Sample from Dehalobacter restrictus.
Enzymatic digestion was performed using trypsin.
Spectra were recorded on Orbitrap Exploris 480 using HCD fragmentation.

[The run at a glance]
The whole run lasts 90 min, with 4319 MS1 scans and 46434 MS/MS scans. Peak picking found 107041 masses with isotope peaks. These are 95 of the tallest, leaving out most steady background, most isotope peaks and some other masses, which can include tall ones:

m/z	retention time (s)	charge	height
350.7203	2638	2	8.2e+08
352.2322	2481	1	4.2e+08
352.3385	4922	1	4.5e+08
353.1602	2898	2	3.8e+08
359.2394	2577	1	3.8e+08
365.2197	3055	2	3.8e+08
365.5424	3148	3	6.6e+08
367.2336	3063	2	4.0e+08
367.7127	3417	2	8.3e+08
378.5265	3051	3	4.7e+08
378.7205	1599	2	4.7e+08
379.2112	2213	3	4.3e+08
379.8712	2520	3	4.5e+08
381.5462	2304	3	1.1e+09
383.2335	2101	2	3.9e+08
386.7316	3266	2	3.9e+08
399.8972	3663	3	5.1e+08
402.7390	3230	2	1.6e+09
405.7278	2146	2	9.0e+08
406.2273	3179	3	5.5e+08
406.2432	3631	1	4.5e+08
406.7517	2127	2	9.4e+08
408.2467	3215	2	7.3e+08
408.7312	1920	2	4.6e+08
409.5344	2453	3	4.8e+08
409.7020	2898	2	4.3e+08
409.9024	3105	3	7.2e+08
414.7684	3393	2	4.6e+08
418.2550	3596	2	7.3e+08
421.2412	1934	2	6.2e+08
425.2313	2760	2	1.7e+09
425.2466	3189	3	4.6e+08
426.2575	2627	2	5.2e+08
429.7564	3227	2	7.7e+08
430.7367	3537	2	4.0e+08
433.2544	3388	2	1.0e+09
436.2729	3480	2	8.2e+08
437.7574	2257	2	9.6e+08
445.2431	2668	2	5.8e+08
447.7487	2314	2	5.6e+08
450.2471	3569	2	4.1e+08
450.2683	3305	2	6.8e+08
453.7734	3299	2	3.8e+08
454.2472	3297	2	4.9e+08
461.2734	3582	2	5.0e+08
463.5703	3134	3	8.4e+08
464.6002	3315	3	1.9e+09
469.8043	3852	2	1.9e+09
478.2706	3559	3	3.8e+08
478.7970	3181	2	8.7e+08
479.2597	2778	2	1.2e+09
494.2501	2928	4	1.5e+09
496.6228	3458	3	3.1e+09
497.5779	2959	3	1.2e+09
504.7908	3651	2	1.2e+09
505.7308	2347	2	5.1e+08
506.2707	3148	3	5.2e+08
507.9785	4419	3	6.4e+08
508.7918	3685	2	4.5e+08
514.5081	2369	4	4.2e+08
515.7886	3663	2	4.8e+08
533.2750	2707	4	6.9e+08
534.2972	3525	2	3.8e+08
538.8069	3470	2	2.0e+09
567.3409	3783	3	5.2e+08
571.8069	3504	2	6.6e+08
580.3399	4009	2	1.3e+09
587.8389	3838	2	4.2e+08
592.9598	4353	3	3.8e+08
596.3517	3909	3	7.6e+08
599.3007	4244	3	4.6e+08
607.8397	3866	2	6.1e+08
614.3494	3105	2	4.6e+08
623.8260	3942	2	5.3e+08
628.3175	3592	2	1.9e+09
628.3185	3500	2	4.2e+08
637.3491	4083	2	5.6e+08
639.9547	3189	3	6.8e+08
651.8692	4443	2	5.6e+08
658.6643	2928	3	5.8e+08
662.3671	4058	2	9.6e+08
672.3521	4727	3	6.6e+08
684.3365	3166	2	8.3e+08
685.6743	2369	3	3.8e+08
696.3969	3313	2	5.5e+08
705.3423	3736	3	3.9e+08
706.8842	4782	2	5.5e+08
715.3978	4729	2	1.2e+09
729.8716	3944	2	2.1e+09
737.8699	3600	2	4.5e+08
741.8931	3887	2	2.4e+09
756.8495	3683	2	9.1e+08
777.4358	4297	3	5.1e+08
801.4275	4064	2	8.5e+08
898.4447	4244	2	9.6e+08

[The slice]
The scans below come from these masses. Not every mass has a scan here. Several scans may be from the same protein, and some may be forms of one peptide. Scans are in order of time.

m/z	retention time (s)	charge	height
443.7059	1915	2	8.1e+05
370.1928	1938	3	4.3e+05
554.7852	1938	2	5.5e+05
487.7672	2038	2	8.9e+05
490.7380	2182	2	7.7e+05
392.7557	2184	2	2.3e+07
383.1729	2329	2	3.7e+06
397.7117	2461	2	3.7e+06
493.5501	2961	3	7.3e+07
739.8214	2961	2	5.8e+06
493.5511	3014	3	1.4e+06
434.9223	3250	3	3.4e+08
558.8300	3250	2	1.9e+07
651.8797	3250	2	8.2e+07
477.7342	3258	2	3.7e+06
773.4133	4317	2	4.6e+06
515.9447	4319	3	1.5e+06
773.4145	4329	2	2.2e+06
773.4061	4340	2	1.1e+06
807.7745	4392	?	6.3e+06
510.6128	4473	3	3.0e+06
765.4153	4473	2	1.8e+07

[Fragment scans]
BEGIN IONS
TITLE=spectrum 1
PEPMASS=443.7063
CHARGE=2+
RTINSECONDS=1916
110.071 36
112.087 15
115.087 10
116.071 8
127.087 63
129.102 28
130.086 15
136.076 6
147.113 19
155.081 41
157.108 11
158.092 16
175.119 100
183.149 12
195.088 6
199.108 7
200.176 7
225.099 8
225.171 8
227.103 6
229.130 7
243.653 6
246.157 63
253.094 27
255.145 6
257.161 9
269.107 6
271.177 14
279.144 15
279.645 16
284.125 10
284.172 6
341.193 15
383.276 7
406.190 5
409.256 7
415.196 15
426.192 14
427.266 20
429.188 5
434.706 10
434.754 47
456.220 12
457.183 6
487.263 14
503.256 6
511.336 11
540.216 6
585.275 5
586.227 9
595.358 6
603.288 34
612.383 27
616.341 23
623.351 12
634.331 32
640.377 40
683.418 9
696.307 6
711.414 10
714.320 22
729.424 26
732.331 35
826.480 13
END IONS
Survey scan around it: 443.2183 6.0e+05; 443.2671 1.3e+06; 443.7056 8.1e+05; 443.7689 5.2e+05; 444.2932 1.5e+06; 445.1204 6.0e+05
Labelled peaks: 147.113 y(1)+ +K, 284.172 y(2)+ +H, 341.193 y(3)+ +G, 456.220 y(4)+ +D, 603.288 y(5)+ +F, 732.331 y(6)+ +E, 415.196 y(7)++ +P, 155.081 b(2)+ +GP, 284.125 b(3)+ +E, 129.102 y(1)-H2O+, 130.086 y(1)-NH3+, 585.275 y(5)-H2O+, 714.320 y(6)-H2O+, 406.190 y(7)-H2O++, 127.087 a(2)+, 434.706 parent-H2O++, 457.183 internal-FDGH, 110.071 imm(H)
First choice: GPEFDGHK
Estimated confidence: high, 99%
Alternative assignments: nothing close
Source protein: Sulfide/dihydroorotate dehydrogenase-like FAD/NAD-binding protein (GQ588_06905, A0A857DI46)

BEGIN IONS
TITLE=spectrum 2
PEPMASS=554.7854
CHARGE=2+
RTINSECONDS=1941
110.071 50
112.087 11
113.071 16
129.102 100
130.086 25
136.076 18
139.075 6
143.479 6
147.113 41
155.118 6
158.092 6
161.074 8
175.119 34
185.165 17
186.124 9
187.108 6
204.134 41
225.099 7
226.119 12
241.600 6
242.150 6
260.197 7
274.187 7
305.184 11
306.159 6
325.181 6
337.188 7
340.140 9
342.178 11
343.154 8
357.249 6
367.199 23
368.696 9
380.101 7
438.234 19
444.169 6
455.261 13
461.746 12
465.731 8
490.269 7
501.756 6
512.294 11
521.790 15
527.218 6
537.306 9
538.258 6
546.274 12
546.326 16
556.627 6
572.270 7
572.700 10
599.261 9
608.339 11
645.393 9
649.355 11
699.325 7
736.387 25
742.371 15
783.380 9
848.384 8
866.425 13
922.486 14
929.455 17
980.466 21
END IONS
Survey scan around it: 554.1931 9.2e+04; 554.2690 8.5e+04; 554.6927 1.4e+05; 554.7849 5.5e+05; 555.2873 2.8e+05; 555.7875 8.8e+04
Labelled peaks: 147.113 y(1)+ +K, 204.134 y(2)+ +G, 367.199 y(3)+ +Y, 438.234 y(4)+ +A, 537.306 y(5)+ +V, 608.339 y(6)+ +A, 866.425 y(8)+ +EE, 980.466 y(9)+ +N, 572.270 b(5)+, 742.371 b(7)+ +VA, 129.102 y(1)-H2O+, 130.086 y(1)-NH3+, 186.124 y(2)-H2O+, 187.108 y(2)-NH3+, 226.119 b(2)-NH3+, 546.274 parent-NH3++, 242.150 internal-AVA, 444.169 internal-NEEA, 136.076 imm(Y)
First choice: KNEEAVAYGK
Estimated confidence: high, 99%
Alternative assignments: nothing close
Source protein: Sulfide/dihydroorotate dehydrogenase-like FAD/NAD-binding protein (GQ588_06905, A0A857DI46)

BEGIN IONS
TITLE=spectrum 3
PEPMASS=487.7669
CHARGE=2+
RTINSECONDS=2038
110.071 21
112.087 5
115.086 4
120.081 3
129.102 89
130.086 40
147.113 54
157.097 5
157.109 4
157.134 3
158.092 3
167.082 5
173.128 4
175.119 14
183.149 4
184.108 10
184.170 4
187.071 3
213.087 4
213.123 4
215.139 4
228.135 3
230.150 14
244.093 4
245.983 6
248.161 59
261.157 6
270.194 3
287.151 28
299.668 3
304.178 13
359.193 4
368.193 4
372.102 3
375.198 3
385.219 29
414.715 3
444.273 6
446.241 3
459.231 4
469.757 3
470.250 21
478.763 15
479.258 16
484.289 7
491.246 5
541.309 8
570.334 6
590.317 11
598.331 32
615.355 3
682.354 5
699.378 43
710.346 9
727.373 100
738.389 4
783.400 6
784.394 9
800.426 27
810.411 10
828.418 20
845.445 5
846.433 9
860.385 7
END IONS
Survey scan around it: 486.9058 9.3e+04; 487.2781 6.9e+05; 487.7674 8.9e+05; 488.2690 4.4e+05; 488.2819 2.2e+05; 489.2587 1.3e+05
Labelled peaks: 147.113 y(1)+ +K, 248.161 y(2)+ +T, 491.246 y(5)+ +GGE, 590.317 y(6)+ +V, 270.194 b(2)+ +RL, 385.219 b(3)+ +D, 484.289 b(4)+ +V, 541.309 b(5)+ +G, 598.331 b(6)+ +G, 299.668 b(6)++, 727.373 b(7)+ +E, 828.418 b(8)+ +T, 414.715 b(8)++, 129.102 y(1)-H2O+, 130.086 y(1)-NH3+, 230.150 y(2)-H2O+, 359.193 y(3)-H2O+, 287.151 y(6)-NH3++, 368.193 b(3)-NH3+, 710.346 b(7)-NH3+, 810.411 b(8)-H2O+, 570.334 a(6)+, 699.378 a(7)+, 800.426 a(8)+, 478.763 parent-H2O++, 479.258 parent-NH3++, 157.097 internal-VG, 187.071 internal-GE, 244.093 internal-GGE, 112.087 imm(R-NH3)
First choice: RLDVGGETK
Estimated confidence: high, 99%
Alternative assignments: nothing close
Source protein: Sulfide/dihydroorotate dehydrogenase-like FAD/NAD-binding protein (GQ588_06905, A0A857DI46)

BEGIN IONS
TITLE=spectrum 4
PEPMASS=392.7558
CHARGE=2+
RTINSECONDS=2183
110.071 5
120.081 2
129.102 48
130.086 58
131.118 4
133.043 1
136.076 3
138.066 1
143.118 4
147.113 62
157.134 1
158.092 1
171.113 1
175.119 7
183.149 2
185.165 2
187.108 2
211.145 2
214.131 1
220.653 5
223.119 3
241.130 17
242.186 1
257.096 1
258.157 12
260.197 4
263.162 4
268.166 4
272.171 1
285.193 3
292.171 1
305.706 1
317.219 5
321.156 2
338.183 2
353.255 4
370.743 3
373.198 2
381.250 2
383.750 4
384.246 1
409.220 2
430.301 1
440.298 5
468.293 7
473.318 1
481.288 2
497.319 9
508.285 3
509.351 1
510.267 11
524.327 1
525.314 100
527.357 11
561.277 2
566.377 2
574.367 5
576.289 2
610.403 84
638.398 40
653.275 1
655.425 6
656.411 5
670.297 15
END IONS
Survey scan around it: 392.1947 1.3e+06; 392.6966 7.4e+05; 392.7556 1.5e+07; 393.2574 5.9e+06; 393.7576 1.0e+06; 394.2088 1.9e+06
Labelled peaks: 147.113 y(1)+ +K, 260.197 y(2)+ +I, 317.219 y(3)+ +G, 430.301 y(4)+ +L, 527.357 y(5)+ +P, 258.157 b(2)+ +TR, 468.293 b(4)+ +PL, 525.314 b(5)+ +G, 263.162 b(5)++, 638.398 b(6)+ +I, 129.102 y(1)-H2O+, 130.086 y(1)-NH3+, 242.186 y(2)-H2O+, 241.130 b(2)-NH3+, 338.183 b(3)-NH3+, 508.285 b(5)-NH3+, 440.298 a(4)+, 497.319 a(5)+, 610.403 a(6)+, 383.750 parent-H2O++, 384.246 parent-NH3++, 143.118 internal-LG-CO, 171.113 internal-LG, 183.149 internal-PL-CO, 211.145 internal-PL, 268.166 internal-PLG, 381.250 internal-PLGI
First choice: TRPLGIK
Estimated confidence: high, 98%
Alternative assignments: nothing close
Source protein: Sulfide/dihydroorotate dehydrogenase-like FAD/NAD-binding protein (GQ588_06905, A0A857DI46)

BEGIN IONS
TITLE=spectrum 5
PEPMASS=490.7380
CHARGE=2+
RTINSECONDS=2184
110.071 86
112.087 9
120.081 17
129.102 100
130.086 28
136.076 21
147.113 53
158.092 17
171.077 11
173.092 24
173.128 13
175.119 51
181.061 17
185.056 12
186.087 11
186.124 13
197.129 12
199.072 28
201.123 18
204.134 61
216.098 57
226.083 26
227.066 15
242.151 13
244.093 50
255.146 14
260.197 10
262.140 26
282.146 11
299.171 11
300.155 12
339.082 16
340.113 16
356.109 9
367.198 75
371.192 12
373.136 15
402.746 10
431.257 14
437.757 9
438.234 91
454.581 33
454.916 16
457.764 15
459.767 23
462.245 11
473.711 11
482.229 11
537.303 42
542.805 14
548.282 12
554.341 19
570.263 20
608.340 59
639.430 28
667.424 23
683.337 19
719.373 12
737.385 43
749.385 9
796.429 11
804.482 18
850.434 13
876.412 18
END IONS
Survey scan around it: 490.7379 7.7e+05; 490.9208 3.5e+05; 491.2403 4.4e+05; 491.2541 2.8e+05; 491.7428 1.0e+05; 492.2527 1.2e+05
Against scan 2, the neutral mass is about 128.09 Da lighter. Recurring here: that scan's y(1)+, y(2)+, y(3)+, y(4)+, y(5)+ and y(6)+.
Labelled peaks: 147.113 y(1)+ +K, 204.134 y(2)+ +G, 367.198 y(3)+ +Y, 438.234 y(4)+ +A, 537.303 y(5)+ +V, 608.340 y(6)+ +A, 737.385 y(7)+ +E, 244.093 b(2)+ +NE, 373.136 b(3)+ +E, 129.102 y(1)-H2O+, 130.086 y(1)-NH3+, 186.124 y(2)-H2O+, 719.373 y(7)-H2O+, 226.083 b(2)-H2O+, 227.066 b(2)-NH3+, 356.109 b(3)-NH3+, 216.098 a(2)+, 482.229 parent-NH3++, 242.151 internal-AVA, 282.146 internal-EAV-H2O, 300.155 internal-EAV, 371.192 internal-EAVA, 136.076 imm(Y)
First choice: NEEAVAYGK
Estimated confidence: high, 99%
Alternative assignments: nothing close
Source protein: Sulfide/dihydroorotate dehydrogenase-like FAD/NAD-binding protein (GQ588_06905, A0A857DI46)

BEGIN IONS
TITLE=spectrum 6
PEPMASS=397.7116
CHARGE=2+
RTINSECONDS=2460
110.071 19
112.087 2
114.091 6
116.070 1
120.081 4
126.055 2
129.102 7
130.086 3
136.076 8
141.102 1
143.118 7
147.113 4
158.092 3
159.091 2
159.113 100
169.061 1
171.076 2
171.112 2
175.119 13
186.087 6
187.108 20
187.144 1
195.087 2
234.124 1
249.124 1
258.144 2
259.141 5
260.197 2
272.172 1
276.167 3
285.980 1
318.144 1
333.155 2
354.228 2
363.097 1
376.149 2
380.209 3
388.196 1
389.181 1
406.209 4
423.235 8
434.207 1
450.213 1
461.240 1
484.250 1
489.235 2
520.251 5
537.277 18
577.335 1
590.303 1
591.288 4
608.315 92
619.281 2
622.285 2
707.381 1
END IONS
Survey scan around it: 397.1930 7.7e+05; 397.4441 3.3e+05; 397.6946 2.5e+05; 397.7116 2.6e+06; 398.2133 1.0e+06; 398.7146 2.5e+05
Labelled peaks: 175.119 y(1)+ +R, 276.167 y(2)+ +T, 423.235 y(3)+ +F, 537.277 y(4)+ +N, 608.315 y(5)+ +A, 707.381 y(6)+ +V, 187.108 b(2)+ +SV, 258.144 b(3)+ +A, 158.092 y(1)-NH3+, 259.141 y(2)-NH3+, 406.209 y(3)-NH3+, 520.251 y(4)-NH3+, 590.303 y(5)-H2O+, 591.288 y(5)-NH3+, 159.113 a(2)+, 143.118 internal-VA-CO, 171.112 internal-VA, 186.087 internal-AN, 249.124 internal-FT, 333.155 internal-ANF, 434.207 internal-ANFT, 112.087 imm(R-NH3), 120.081 imm(F)
First choice: SVANFTR
Estimated confidence: high, 99%
Alternative assignments: nothing close
Source protein: Sulfide/dihydroorotate dehydrogenase-like FAD/NAD-binding protein (GQ588_06905, A0A857DI46)

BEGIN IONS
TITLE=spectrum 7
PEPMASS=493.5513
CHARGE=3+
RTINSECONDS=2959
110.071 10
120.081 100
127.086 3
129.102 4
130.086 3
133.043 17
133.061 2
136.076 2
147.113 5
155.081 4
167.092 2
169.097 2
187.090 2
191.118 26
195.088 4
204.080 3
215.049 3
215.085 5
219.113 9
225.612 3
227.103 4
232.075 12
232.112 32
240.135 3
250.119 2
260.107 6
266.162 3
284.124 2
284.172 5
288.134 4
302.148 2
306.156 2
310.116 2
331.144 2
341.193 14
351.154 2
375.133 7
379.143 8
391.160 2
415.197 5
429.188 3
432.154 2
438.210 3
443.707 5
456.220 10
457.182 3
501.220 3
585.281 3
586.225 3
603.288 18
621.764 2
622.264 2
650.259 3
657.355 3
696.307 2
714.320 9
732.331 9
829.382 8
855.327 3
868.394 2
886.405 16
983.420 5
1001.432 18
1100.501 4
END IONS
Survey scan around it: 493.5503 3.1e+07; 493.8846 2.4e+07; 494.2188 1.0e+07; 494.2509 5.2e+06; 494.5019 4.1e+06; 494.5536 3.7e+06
Compared with scan 1, the neutral mass is about 592.23 Da heavier. Shared peaks include that scan's y(1)+, y(2)+, y(3)+, y(4)+, y(5)+, y(6)+ and y(7)++.
Labelled peaks: 147.113 y(1)+ +K, 284.172 y(2)+ +H, 341.193 y(3)+ +G, 456.220 y(4)+ +D, 603.288 y(5)+ +F, 302.148 y(5)++, 732.331 y(6)+ +E, 829.382 y(7)+ +P, 415.197 y(7)++, 886.405 y(8)+ +G, 443.707 y(8)++, 1001.432 y(9)+ +D, 501.220 y(9)++, 1100.501 y(10)+ +V, 219.113 b(2)+ +FA, 379.143 b(3)+ +C(+57.02), 650.259 b(6)+ +VDG, 129.102 y(1)-H2O+, 130.086 y(1)-NH3+, 266.162 y(2)-H2O+, 438.210 y(4)-H2O+, 585.281 y(5)-H2O+, 714.320 y(6)-H2O+, 868.394 y(8)-H2O+, 983.420 y(9)-H2O+, 621.764 y(11)-H2O++, 191.118 a(2)+, 622.264 a(6)+, 127.086 internal-GP-CO, 155.081 internal-GP, 167.092 internal-GH-CO, 195.088 internal-GH, 204.080 internal-AC(+57.02)-CO, 227.103 internal-PE, 232.075 internal-AC(+57.02), 232.112 internal-C(+57.02)V-CO, 260.107 internal-C(+57.02)V, 284.124 internal-GPE, 310.116 internal-DGH, 331.144 internal-AC(+57.02)V, 375.133 internal-C(+57.02)VD, 432.154 internal-C(+57.02)VDG, 457.182 internal-FDGH, 110.071 imm(H), 120.081 imm(F), 133.043 imm(C(cam))
First choice: FAC(+57.02)VDGPEFDGHK
Estimated confidence: high, 99%
Alternative assignments: nothing close
Source protein: Sulfide/dihydroorotate dehydrogenase-like FAD/NAD-binding protein (GQ588_06905, A0A857DI46)

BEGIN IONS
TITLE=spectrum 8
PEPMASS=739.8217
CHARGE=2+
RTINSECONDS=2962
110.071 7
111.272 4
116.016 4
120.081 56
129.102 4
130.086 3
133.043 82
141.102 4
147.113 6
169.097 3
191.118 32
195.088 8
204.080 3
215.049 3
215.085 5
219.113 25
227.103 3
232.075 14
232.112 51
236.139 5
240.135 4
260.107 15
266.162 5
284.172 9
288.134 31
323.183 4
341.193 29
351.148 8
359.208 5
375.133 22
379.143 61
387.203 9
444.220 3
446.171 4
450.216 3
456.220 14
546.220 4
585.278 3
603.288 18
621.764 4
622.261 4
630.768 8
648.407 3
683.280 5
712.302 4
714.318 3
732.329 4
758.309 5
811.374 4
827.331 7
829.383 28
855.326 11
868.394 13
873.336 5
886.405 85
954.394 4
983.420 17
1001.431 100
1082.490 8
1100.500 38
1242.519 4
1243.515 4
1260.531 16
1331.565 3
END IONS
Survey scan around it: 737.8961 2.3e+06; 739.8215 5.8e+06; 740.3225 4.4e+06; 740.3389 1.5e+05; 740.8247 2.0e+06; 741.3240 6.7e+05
The same neutral mass as scan 7, at another charge and at about the same time. Recurring here: scan 7's y(3)+, y(4)+, y(5)+, y(6)+, y(7)+, y(8)+, y(9)+ and y(10)+.
Labelled peaks: 147.113 y(1)+ +K, 284.172 y(2)+ +H, 341.193 y(3)+ +G, 456.220 y(4)+ +D, 603.288 y(5)+ +F, 732.329 y(6)+ +E, 829.383 y(7)+ +P, 886.405 y(8)+ +G, 1001.431 y(9)+ +D, 1100.500 y(10)+ +V, 1260.531 y(11)+ +C(+57.02), 630.768 y(11)++, 1331.565 y(12)+ +A, 219.113 b(2)+ +FA, 379.143 b(3)+ +C(+57.02), 129.102 y(1)-H2O+, 130.086 y(1)-NH3+, 266.162 y(2)-H2O+, 323.183 y(3)-H2O+, 585.278 y(5)-H2O+, 714.318 y(6)-H2O+, 811.374 y(7)-H2O+, 868.394 y(8)-H2O+, 983.420 y(9)-H2O+, 1082.490 y(10)-H2O+, 1242.519 y(11)-H2O+, 1243.515 y(11)-NH3+, 621.764 y(11)-H2O++, 622.261 y(11)-NH3++, 191.118 a(2)+, 351.148 a(3)+, 195.088 internal-GH, 204.080 internal-AC(+57.02)-CO, 227.103 internal-PE, 232.075 internal-AC(+57.02), 232.112 internal-C(+57.02)V-CO, 260.107 internal-C(+57.02)V, 375.133 internal-C(+57.02)VD, 446.171 internal-AC(+57.02)VD, 546.220 internal-PEFDG, 683.280 internal-PEFDGH, 110.071 imm(H), 120.081 imm(F), 133.043 imm(C(cam))
First choice: FAC(+57.02)VDGPEFDGHK
Estimated confidence: high, 99%
Alternative assignments: nothing close
Source protein: Sulfide/dihydroorotate dehydrogenase-like FAD/NAD-binding protein (GQ588_06905, A0A857DI46)

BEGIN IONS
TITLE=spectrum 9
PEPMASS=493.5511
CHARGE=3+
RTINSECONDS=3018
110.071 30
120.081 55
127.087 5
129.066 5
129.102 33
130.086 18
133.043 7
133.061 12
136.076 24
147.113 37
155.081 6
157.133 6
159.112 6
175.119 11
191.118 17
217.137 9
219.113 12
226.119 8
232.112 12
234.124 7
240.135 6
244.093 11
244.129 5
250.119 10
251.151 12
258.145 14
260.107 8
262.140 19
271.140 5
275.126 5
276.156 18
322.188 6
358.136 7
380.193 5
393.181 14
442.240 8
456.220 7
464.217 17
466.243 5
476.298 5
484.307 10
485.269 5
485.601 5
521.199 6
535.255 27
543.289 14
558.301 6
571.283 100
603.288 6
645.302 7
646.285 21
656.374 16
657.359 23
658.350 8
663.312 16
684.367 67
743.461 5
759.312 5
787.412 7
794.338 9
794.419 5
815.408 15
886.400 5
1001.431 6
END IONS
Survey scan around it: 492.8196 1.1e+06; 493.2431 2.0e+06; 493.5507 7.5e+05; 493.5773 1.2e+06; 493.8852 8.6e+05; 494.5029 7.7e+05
Same precursor as scan 7. The peaks in common include that scan's b(2)+, y(1)+, y(4)+, y(5)+, y(8)+ and y(9)+.
Labelled peaks: 147.113 y(1)+ +K, 456.220 y(4)+ +DGH, 603.288 y(5)+ +F, 886.400 y(8)+ +GPE, 1001.431 y(9)+ +D, 219.113 b(2)+ +FA, 129.102 y(1)-H2O+, 130.086 y(1)-NH3+, 191.118 a(2)+, 110.071 imm(H), 120.081 imm(F), 133.043 imm(C(cam))
First choice: FAC(+57.02)VDGPEFDGHK
Estimated confidence: high, 99%
Alternative assignments: nothing close
Source protein: Sulfide/dihydroorotate dehydrogenase-like FAD/NAD-binding protein (GQ588_06905, A0A857DI46)
Likely also present: VRDAEIMQAAMDK (3+), giving 262.140 y(2)+, 393.181 y(3)+, 442.240 b(4)+, 464.217 y(4)+, 535.255 y(5)+, 571.283 b(5)+, 663.312 y(6)+, 684.367 b(6)+, 815.408 b(7)+

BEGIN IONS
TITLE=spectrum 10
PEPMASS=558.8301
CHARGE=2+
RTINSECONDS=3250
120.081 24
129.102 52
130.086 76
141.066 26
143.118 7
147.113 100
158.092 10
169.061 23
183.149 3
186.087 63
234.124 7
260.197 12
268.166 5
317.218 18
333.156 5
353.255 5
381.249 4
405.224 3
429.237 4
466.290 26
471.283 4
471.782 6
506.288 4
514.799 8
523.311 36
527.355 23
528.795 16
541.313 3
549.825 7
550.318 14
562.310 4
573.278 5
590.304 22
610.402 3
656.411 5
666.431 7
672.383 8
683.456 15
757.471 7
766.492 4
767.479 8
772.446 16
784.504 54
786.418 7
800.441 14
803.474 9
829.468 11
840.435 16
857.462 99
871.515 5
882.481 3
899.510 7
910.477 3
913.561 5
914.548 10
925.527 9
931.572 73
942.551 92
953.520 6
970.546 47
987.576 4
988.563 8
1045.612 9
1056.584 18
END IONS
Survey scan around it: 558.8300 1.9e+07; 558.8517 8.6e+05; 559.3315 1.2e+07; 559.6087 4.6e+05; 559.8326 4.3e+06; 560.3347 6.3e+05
Compared with scan 4, this peptide measures about 332.15 Da heavier. Shared peaks include that scan's y(1)+, y(2)+, y(3)+ and y(5)+. Moved by the same mass, divided by the ion's charge: that scan's b(2)+ to 590.304 (b(5)+ here), b(4)+ to 800.441 (b(7)+ here), b(5)+ to 857.462 (b(8)+ here), b(5)++ to 429.237 (b(8)++ here), b(6)+ to 970.546 (b(9)+ here).
Labelled peaks: 147.113 y(1)+ +K, 260.197 y(2)+ +I, 317.218 y(3)+ +G, 527.355 y(5)+ +PL, 683.456 y(6)+ +R, 784.504 y(7)+ +T, 931.572 y(8)+ +F, 466.290 y(8)++, 1045.612 y(9)+ +N, 523.311 y(9)++, 186.087 b(2)+ +AN, 333.156 b(3)+ +F, 590.304 b(5)+ +TR, 800.441 b(7)+ +PL, 857.462 b(8)+ +G, 429.237 b(8)++, 970.546 b(9)+ +I, 129.102 y(1)-H2O+, 130.086 y(1)-NH3+, 666.431 y(6)-NH3+, 766.492 y(7)-H2O+, 767.479 y(7)-NH3+, 913.561 y(8)-H2O+, 914.548 y(8)-NH3+, 514.799 y(9)-NH3++, 169.061 b(2)-NH3+, 573.278 b(5)-NH3+, 840.435 b(8)-NH3+, 953.520 b(9)-NH3+, 158.092 a(2)+, 562.310 a(5)+, 772.446 a(7)+, 829.468 a(8)+, 942.551 a(9)+, 549.825 parent-H2O++, 550.318 parent-NH3++, 268.166 internal-PLG, 381.249 internal-PLGI, 405.224 internal-FTR, 120.081 imm(F)
First choice: ANFTRPLGIK
Estimated confidence: high, 99%
Alternative assignments: nothing close
Source protein: Sulfide/dihydroorotate dehydrogenase-like FAD/NAD-binding protein (GQ588_06905, A0A857DI46)

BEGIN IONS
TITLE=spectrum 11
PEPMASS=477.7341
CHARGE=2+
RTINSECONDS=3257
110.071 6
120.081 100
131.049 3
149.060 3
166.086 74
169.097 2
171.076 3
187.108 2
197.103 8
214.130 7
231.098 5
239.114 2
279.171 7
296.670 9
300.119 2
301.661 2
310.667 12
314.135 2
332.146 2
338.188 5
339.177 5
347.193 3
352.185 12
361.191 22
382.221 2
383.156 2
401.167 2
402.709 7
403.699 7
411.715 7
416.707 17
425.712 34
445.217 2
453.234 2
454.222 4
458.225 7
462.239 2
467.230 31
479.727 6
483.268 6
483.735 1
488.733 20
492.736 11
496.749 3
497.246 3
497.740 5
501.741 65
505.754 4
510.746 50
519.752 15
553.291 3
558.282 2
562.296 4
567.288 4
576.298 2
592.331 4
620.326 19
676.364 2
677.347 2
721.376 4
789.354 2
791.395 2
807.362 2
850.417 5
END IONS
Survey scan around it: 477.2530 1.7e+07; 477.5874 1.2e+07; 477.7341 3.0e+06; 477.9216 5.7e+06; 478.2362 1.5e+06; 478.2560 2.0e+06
Labelled peaks: 676.364 y(6)-CH4SO+, 791.395 y(7)-CH4SO+, 187.108 a(2)+, 120.081 imm(F)
First choice: VDFDLAM(+15.99)K
Estimated confidence: low, 60%
Alternative assignments: nothing close
Source protein: Sulfide/dihydroorotate dehydrogenase-like FAD/NAD-binding protein (GQ588_06905, A0A857DI46), if the peptide is right

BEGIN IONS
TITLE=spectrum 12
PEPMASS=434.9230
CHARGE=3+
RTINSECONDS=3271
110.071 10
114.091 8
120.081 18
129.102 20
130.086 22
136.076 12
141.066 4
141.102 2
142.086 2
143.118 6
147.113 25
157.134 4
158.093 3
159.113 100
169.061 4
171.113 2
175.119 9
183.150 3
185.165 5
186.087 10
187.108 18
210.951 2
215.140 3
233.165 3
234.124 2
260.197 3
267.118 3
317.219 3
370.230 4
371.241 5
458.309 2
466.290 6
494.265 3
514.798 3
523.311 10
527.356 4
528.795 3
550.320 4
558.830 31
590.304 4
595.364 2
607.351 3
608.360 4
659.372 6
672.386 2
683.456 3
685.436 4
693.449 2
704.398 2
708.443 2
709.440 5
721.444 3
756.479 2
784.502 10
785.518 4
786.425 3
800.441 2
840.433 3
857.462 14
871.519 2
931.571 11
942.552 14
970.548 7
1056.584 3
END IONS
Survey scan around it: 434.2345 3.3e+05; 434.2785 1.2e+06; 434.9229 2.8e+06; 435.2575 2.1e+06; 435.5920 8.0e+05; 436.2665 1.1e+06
Against scan 10, the neutral mass is about 186.10 Da heavier. The two peak together, so the shorter may have broken off the longer in the ion source. Shared peaks include that scan's y(2)+, y(3)+, y(5)+, y(6)+, y(7)+, y(8)+, y(8)++ and y(9)++.
Labelled peaks: 147.113 y(1)+ +K, 260.197 y(2)+ +I, 317.219 y(3)+ +G, 159.113 y(3)++, 527.356 y(5)+ +PL, 683.456 y(6)+ +R, 784.502 y(7)+ +T, 931.571 y(8)+ +F, 466.290 y(8)++, 523.311 y(9)++ +N, 558.830 y(10)++ +A, 608.360 y(11)++ +V, 187.108 b(2)+ +SV, 129.102 y(1)-H2O+, 130.086 y(1)-NH3+, 514.798 y(9)-NH3++, 550.320 y(10)-NH3++, 143.118 internal-VA-CO, 158.093 internal-AN-CO, 171.113 internal-VA, 186.087 internal-AN, 120.081 imm(F)
First choice: SVANFTRPLGIK
Estimated confidence: high, 99%
Alternative assignments: nothing close
Source protein: Sulfide/dihydroorotate dehydrogenase-like FAD/NAD-binding protein (GQ588_06905, A0A857DI46)

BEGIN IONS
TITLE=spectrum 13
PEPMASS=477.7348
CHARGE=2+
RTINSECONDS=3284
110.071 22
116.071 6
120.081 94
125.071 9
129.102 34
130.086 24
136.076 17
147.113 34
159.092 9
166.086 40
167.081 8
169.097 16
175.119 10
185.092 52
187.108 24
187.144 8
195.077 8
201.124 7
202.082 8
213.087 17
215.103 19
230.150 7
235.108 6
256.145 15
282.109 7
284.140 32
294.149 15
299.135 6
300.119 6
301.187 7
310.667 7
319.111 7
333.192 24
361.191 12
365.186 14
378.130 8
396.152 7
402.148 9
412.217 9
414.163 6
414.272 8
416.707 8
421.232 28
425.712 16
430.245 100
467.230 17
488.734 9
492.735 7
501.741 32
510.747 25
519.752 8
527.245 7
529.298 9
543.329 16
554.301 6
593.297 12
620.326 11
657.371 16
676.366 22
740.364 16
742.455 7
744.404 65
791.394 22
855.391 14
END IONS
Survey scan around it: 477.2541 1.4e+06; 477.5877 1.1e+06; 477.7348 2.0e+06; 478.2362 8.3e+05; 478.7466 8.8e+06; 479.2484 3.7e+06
Labelled peaks: 147.113 y(1)+ +K, 294.149 y(2)+ +M(+15.99), 365.186 y(3)+ +A, 593.297 y(5)+ +DL, 740.364 y(6)+ +F, 855.391 y(7)+ +D, 215.103 b(2)+ +VD, 129.102 y(1)-H2O+, 130.086 y(1)-NH3+, 230.150 y(2)-CH4SO+, 301.187 y(3)-CH4SO+, 414.272 y(4)-CH4SO+, 529.298 y(5)-CH4SO+, 676.366 y(6)-CH4SO+, 791.394 y(7)-CH4SO+, 187.108 a(2)+, 378.130 internal-DFD, 120.081 imm(F)
First choice: VDFDLAM(+15.99)K
Estimated confidence: high, 99%
Alternative assignments: nothing close
Source protein: Sulfide/dihydroorotate dehydrogenase-like FAD/NAD-binding protein (GQ588_06905, A0A857DI46)

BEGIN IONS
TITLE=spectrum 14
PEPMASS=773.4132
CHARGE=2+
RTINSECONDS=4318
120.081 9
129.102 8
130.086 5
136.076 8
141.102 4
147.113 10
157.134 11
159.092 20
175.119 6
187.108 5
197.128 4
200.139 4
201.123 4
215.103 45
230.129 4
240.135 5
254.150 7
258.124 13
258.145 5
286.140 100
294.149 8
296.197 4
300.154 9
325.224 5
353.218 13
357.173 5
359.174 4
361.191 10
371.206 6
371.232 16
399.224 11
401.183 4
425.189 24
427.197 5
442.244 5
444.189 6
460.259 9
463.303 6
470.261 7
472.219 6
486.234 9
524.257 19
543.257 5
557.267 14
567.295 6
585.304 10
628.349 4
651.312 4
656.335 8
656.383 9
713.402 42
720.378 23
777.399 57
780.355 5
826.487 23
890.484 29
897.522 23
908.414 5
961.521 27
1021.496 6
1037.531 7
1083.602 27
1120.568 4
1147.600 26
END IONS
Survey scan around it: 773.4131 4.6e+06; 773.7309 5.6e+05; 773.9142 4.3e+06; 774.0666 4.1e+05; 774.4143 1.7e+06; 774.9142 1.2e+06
Labelled peaks: 147.113 y(1)+ +K, 294.149 y(2)+ +M(+15.99), 425.189 y(3)+ +M, 524.257 y(4)+ +V, 720.378 y(6)+ +PV, 777.399 y(7)+ +G, 890.484 y(8)+ +I, 961.521 y(9)+ +A, 1147.600 y(10)+ +W, 215.103 b(2)+ +VD, 286.140 b(3)+ +A, 399.224 b(4)+ +I, 585.304 b(5)+ +W, 656.335 b(6)+ +A, 129.102 y(1)-H2O+, 130.086 y(1)-NH3+, 361.191 y(3)-CH4SO+, 460.259 y(4)-CH4SO+, 656.383 y(6)-CH4SO+, 713.402 y(7)-CH4SO+, 826.487 y(8)-CH4SO+, 897.522 y(9)-CH4SO+, 1083.602 y(10)-CH4SO+, 567.295 b(5)-H2O+, 187.108 a(2)+, 258.145 a(3)+, 371.232 a(4)+, 628.349 a(6)+, 197.128 internal-PV, 230.129 internal-WA-CO, 254.150 internal-GPV, 258.124 internal-WA, 296.197 internal-PVV, 300.154 internal-DAI, 353.218 internal-GPVV, 371.206 internal-AIW, 442.244 internal-AIWA, 486.234 internal-DAIW, 159.092 imm(W)
First choice: VDAIWAIGPVVMM(+15.99)K
Estimated confidence: fairly high, 95%
Alternative assignments: nothing close
Source protein: Sulfide/dihydroorotate dehydrogenase-like FAD/NAD-binding protein (GQ588_06905, A0A857DI46)

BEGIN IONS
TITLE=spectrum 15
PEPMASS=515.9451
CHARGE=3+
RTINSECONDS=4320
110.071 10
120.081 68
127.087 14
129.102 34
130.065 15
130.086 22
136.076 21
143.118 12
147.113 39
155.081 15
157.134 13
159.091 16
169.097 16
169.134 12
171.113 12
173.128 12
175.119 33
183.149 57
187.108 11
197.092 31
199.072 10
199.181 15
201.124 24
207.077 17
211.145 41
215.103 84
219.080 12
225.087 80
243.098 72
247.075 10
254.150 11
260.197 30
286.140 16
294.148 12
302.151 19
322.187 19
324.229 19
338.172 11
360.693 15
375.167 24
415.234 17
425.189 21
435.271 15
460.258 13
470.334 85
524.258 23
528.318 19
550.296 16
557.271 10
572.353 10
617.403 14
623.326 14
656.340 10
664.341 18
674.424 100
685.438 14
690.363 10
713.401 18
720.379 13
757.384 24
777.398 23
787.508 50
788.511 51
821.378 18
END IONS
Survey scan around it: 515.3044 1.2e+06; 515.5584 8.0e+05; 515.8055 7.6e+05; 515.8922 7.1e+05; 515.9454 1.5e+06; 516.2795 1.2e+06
The same neutral mass as scan 14, at another charge and at about the same time. The peaks in common include scan 14's b(3)+, b(6)+, y(1)+, y(2)+, y(3)+, y(4)+, y(6)+ and y(7)+.
Labelled peaks: 147.113 y(1)+ +K, 294.148 y(2)+ +M(+15.99), 425.189 y(3)+ +M, 524.258 y(4)+ +V, 623.326 y(5)+ +V, 720.379 y(6)+ +P, 360.693 y(6)++, 777.398 y(7)+ +G, 215.103 b(2)+ +VD, 286.140 b(3)+ +A, 656.340 b(6)+ +IWA, 129.102 y(1)-H2O+, 130.086 y(1)-NH3+, 460.258 y(4)-CH4SO+, 713.401 y(7)-CH4SO+, 197.092 b(2)-H2O+, 187.108 a(2)+, 254.150 internal-GPV, 159.091 imm(W)
First choice: VDAIWAIGPVVMM(+15.99)K
Estimated confidence: fairly high, 90%
Alternative assignments: VDAIWAIGPVVM(+15.99)MK [very low, 5%]
Source protein: Sulfide/dihydroorotate dehydrogenase-like FAD/NAD-binding protein (GQ588_06905, A0A857DI46)

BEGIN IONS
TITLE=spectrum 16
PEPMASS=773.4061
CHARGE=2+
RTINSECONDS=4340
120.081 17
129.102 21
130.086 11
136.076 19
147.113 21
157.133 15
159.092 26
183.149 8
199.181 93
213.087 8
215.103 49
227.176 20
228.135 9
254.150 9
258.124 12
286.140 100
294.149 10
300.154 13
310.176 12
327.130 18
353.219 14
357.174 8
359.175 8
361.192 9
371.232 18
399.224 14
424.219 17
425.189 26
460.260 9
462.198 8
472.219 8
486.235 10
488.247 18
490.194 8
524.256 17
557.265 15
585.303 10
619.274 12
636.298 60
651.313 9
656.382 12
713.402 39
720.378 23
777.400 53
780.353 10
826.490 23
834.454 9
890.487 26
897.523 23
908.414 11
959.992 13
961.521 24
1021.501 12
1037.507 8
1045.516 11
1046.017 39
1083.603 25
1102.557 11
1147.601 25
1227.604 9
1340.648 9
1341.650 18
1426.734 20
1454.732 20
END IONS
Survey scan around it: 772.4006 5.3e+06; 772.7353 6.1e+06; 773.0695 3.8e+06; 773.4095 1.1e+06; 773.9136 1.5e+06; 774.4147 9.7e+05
The same precursor as scan 14 and at about the same time. Shared peaks include scan 14's y(2)+, y(3)+, y(4)+, y(6)+, y(7)+, y(8)+, y(9)+ and y(10)+.
Labelled peaks: 147.113 y(1)+ +K, 294.149 y(2)+ +M(+15.99), 425.189 y(3)+ +M, 524.256 y(4)+ +V, 720.378 y(6)+ +PV, 777.400 y(7)+ +G, 890.487 y(8)+ +I, 961.521 y(9)+ +A, 1147.601 y(10)+ +W, 215.103 b(2)+ +VD, 286.140 b(3)+ +A, 399.224 b(4)+ +I, 585.303 b(5)+ +W, 129.102 y(1)-H2O+, 130.086 y(1)-NH3+, 361.192 y(3)-CH4SO+, 460.260 y(4)-CH4SO+, 656.382 y(6)-CH4SO+, 713.402 y(7)-CH4SO+, 826.490 y(8)-CH4SO+, 897.523 y(9)-CH4SO+, 1083.603 y(10)-CH4SO+, 254.150 internal-GPV, 300.154 internal-DAI, 353.219 internal-GPVV, 486.235 internal-DAIW, 159.092 imm(W)
First choice: VDAIWAIGPVVMM(+15.99)K
Estimated confidence: fairly high, 85%
Alternative assignments: nothing close
Source protein: Sulfide/dihydroorotate dehydrogenase-like FAD/NAD-binding protein (GQ588_06905, A0A857DI46)

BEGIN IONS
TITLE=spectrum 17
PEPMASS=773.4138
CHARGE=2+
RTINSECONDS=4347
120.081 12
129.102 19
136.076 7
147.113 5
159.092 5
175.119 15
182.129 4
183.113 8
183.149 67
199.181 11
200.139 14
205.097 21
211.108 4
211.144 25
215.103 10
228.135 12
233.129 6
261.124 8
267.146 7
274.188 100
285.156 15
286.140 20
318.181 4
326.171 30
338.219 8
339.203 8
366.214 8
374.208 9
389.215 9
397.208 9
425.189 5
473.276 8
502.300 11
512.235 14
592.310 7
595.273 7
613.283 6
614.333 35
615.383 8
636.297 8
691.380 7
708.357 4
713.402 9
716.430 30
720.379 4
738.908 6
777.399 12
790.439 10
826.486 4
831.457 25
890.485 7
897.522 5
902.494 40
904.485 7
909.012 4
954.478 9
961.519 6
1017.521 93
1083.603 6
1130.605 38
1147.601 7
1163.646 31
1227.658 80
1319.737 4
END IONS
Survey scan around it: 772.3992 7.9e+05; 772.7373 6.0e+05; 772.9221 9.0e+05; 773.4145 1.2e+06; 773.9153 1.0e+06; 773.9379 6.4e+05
Same neutral mass as scan 15, in a different charge state and at about the same time. A modification may sit on another residue here, which would move the fragments between the two sites. The peaks in common include scan 15's b(2)+, b(3)+, y(1)+, y(3)+, y(6)+ and y(7)+.
Labelled peaks: 147.113 y(1)+ +K, 425.189 y(3)+ +M(+15.99)M, 720.379 y(6)+ +PVV, 777.399 y(7)+ +G, 890.485 y(8)+ +I, 961.519 y(9)+ +A, 1147.601 y(10)+ +W, 215.103 b(2)+ +VD, 286.140 b(3)+ +A, 129.102 y(1)-H2O+, 261.124 y(2)-NH3+, 713.402 y(7)-CH4SO+, 826.486 y(8)-CH4SO+, 897.522 y(9)-CH4SO+, 1083.603 y(10)-CH4SO+, 159.092 imm(W)
First choice: VDAIWAIGPVVM(+15.99)MK
Estimated confidence: low, 55%
Alternative assignments: VDAIWAIGPVVMM(+15.99)K [very low, 35%]
Source protein: Sulfide/dihydroorotate dehydrogenase-like FAD/NAD-binding protein (GQ588_06905, A0A857DI46)

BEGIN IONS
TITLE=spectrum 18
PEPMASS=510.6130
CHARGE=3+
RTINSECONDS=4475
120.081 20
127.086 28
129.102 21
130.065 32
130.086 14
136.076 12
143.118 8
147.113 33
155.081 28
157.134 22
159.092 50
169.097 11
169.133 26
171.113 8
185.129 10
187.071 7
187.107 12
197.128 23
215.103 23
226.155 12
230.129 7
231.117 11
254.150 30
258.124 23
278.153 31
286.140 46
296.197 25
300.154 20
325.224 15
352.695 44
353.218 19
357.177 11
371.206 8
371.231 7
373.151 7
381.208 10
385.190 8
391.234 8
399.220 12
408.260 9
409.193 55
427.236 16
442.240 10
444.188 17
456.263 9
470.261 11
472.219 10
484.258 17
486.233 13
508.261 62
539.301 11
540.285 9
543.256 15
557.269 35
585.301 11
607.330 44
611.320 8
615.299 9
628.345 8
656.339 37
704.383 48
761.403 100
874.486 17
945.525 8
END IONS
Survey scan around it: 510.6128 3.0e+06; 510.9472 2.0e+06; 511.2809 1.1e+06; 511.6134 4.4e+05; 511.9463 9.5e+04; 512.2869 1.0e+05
Relative to scan 16, the neutral mass is about 15.98 Da lighter. Recurring here: that scan's b(2)+, b(3)+, b(4)+, b(5)+ and y(1)+. Moved by the same mass: that scan's y(6)+ to 704.383, y(7)+ to 761.403, y(9)+ to 945.525.
Labelled peaks: 147.113 y(1)+ +K, 278.153 y(2)+ +M, 409.193 y(3)+ +M, 508.261 y(4)+ +V, 607.330 y(5)+ +V, 704.383 y(6)+ +P, 352.695 y(6)++, 761.403 y(7)+ +G, 381.208 y(7)++, 874.486 y(8)+ +I, 945.525 y(9)+ +A, 215.103 b(2)+ +VD, 286.140 b(3)+ +A, 399.220 b(4)+ +I, 585.301 b(5)+ +W, 656.339 b(6)+ +A, 129.102 y(1)-H2O+, 130.086 y(1)-NH3+, 187.107 a(2)+, 371.231 a(4)+, 628.345 a(6)+, 127.086 internal-GP-CO, 143.118 internal-IG-CO, 155.081 internal-GP, 157.134 internal-AI-CO, 169.133 internal-PV-CO, 171.113 internal-IG, 185.129 internal-AI, 187.071 internal-DA, 197.128 internal-PV, 230.129 internal-WA-CO, 231.117 internal-VM, 254.150 internal-GPV, 258.124 internal-WA, 296.197 internal-PVV, 300.154 internal-DAI, 353.218 internal-GPVV, 371.206 internal-AIW, 427.236 internal-PVVM, 486.233 internal-DAIW, 159.092 imm(W)
First choice: VDAIWAIGPVVMMK
Estimated confidence: high, 99%
Alternative assignments: nothing close
Source protein: Sulfide/dihydroorotate dehydrogenase-like FAD/NAD-binding protein (GQ588_06905, A0A857DI46)

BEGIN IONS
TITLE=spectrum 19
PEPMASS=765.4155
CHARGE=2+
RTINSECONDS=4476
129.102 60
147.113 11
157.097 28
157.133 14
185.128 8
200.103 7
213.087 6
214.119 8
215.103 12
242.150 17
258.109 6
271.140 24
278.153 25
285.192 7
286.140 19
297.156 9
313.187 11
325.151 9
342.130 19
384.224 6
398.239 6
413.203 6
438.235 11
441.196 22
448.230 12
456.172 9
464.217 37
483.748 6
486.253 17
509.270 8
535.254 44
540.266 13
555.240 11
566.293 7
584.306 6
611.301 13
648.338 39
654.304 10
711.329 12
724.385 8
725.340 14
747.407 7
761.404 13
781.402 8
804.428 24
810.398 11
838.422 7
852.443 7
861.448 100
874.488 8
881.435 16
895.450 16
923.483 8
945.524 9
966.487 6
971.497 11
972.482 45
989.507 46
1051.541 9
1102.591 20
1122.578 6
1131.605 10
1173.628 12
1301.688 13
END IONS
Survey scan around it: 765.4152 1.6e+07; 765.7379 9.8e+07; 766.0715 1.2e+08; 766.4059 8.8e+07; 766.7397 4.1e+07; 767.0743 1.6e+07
The same neutral mass as scan 18, in a different charge state and at about the same time. Recurring here: that scan's b(2)+, b(3)+, y(1)+, y(2)+, y(7)+, y(8)+ and y(9)+.
Labelled peaks: 147.113 y(1)+ +K, 278.153 y(2)+ +M, 761.404 y(7)+, 874.488 y(8)+ +I, 945.524 y(9)+ +A, 1131.605 y(10)+ +W, 215.103 b(2)+ +VD, 286.140 b(3)+ +A, 129.102 y(1)-H2O+
First choice: VDAIWAIGPVVMMK
Estimated confidence: fairly high, 90%
Alternative assignments: nothing close
Source protein: Sulfide/dihydroorotate dehydrogenase-like FAD/NAD-binding protein (GQ588_06905, A0A857DI46)

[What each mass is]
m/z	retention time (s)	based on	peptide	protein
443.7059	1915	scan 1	GPEFDGHK	Sulfide/dihydroorotate dehydrogenase-like FAD/NAD-binding protein (A0A857DI46)
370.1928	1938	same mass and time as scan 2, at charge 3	KNEEAVAYGK	Sulfide/dihydroorotate dehydrogenase-like FAD/NAD-binding protein (A0A857DI46)
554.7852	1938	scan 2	KNEEAVAYGK	Sulfide/dihydroorotate dehydrogenase-like FAD/NAD-binding protein (A0A857DI46)
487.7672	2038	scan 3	RLDVGGETK	Sulfide/dihydroorotate dehydrogenase-like FAD/NAD-binding protein (A0A857DI46)
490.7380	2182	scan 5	NEEAVAYGK	Sulfide/dihydroorotate dehydrogenase-like FAD/NAD-binding protein (A0A857DI46)
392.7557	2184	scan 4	TRPLGIK	Sulfide/dihydroorotate dehydrogenase-like FAD/NAD-binding protein (A0A857DI46)
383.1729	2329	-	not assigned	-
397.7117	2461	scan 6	SVANFTR	Sulfide/dihydroorotate dehydrogenase-like FAD/NAD-binding protein (A0A857DI46)
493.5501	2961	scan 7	FAC(+57.02)VDGPEFDGHK	Sulfide/dihydroorotate dehydrogenase-like FAD/NAD-binding protein (A0A857DI46)
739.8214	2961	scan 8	FAC(+57.02)VDGPEFDGHK	Sulfide/dihydroorotate dehydrogenase-like FAD/NAD-binding protein (A0A857DI46)
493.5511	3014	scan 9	FAC(+57.02)VDGPEFDGHK	Sulfide/dihydroorotate dehydrogenase-like FAD/NAD-binding protein (A0A857DI46)
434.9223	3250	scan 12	SVANFTRPLGIK	Sulfide/dihydroorotate dehydrogenase-like FAD/NAD-binding protein (A0A857DI46)
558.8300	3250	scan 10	ANFTRPLGIK	Sulfide/dihydroorotate dehydrogenase-like FAD/NAD-binding protein (A0A857DI46)
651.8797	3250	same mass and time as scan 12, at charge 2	SVANFTRPLGIK	Sulfide/dihydroorotate dehydrogenase-like FAD/NAD-binding protein (A0A857DI46)
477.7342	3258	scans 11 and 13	VDFDLAM(+15.99)K	Sulfide/dihydroorotate dehydrogenase-like FAD/NAD-binding protein (A0A857DI46)
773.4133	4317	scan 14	VDAIWAIGPVVMM(+15.99)K	Sulfide/dihydroorotate dehydrogenase-like FAD/NAD-binding protein (A0A857DI46)
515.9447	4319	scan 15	VDAIWAIGPVVMM(+15.99)K (site uncertain)	Sulfide/dihydroorotate dehydrogenase-like FAD/NAD-binding protein (A0A857DI46)
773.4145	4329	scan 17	VDAIWAIGPVVM(+15.99)MK (site uncertain)	Sulfide/dihydroorotate dehydrogenase-like FAD/NAD-binding protein (A0A857DI46)
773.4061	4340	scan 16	VDAIWAIGPVVMM(+15.99)K	Sulfide/dihydroorotate dehydrogenase-like FAD/NAD-binding protein (A0A857DI46)
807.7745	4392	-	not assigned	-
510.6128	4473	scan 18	VDAIWAIGPVVMMK	Sulfide/dihydroorotate dehydrogenase-like FAD/NAD-binding protein (A0A857DI46)
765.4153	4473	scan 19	VDAIWAIGPVVMMK	Sulfide/dihydroorotate dehydrogenase-like FAD/NAD-binding protein (A0A857DI46)

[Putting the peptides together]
- Scans 1, 2, 3, 4, 5, 6, 7, 8, 9, 10, 12, 13, 14, 15, 16, 17, 18 and 19: 11 peptides of Sulfide/dihydroorotate dehydrogenase-like FAD/NAD-binding protein (GQ588_06905, A0A857DI46). These scans cover residues 181-206, 226-255 and 261-270 of its 280 residues. Scan 11 may belong here too.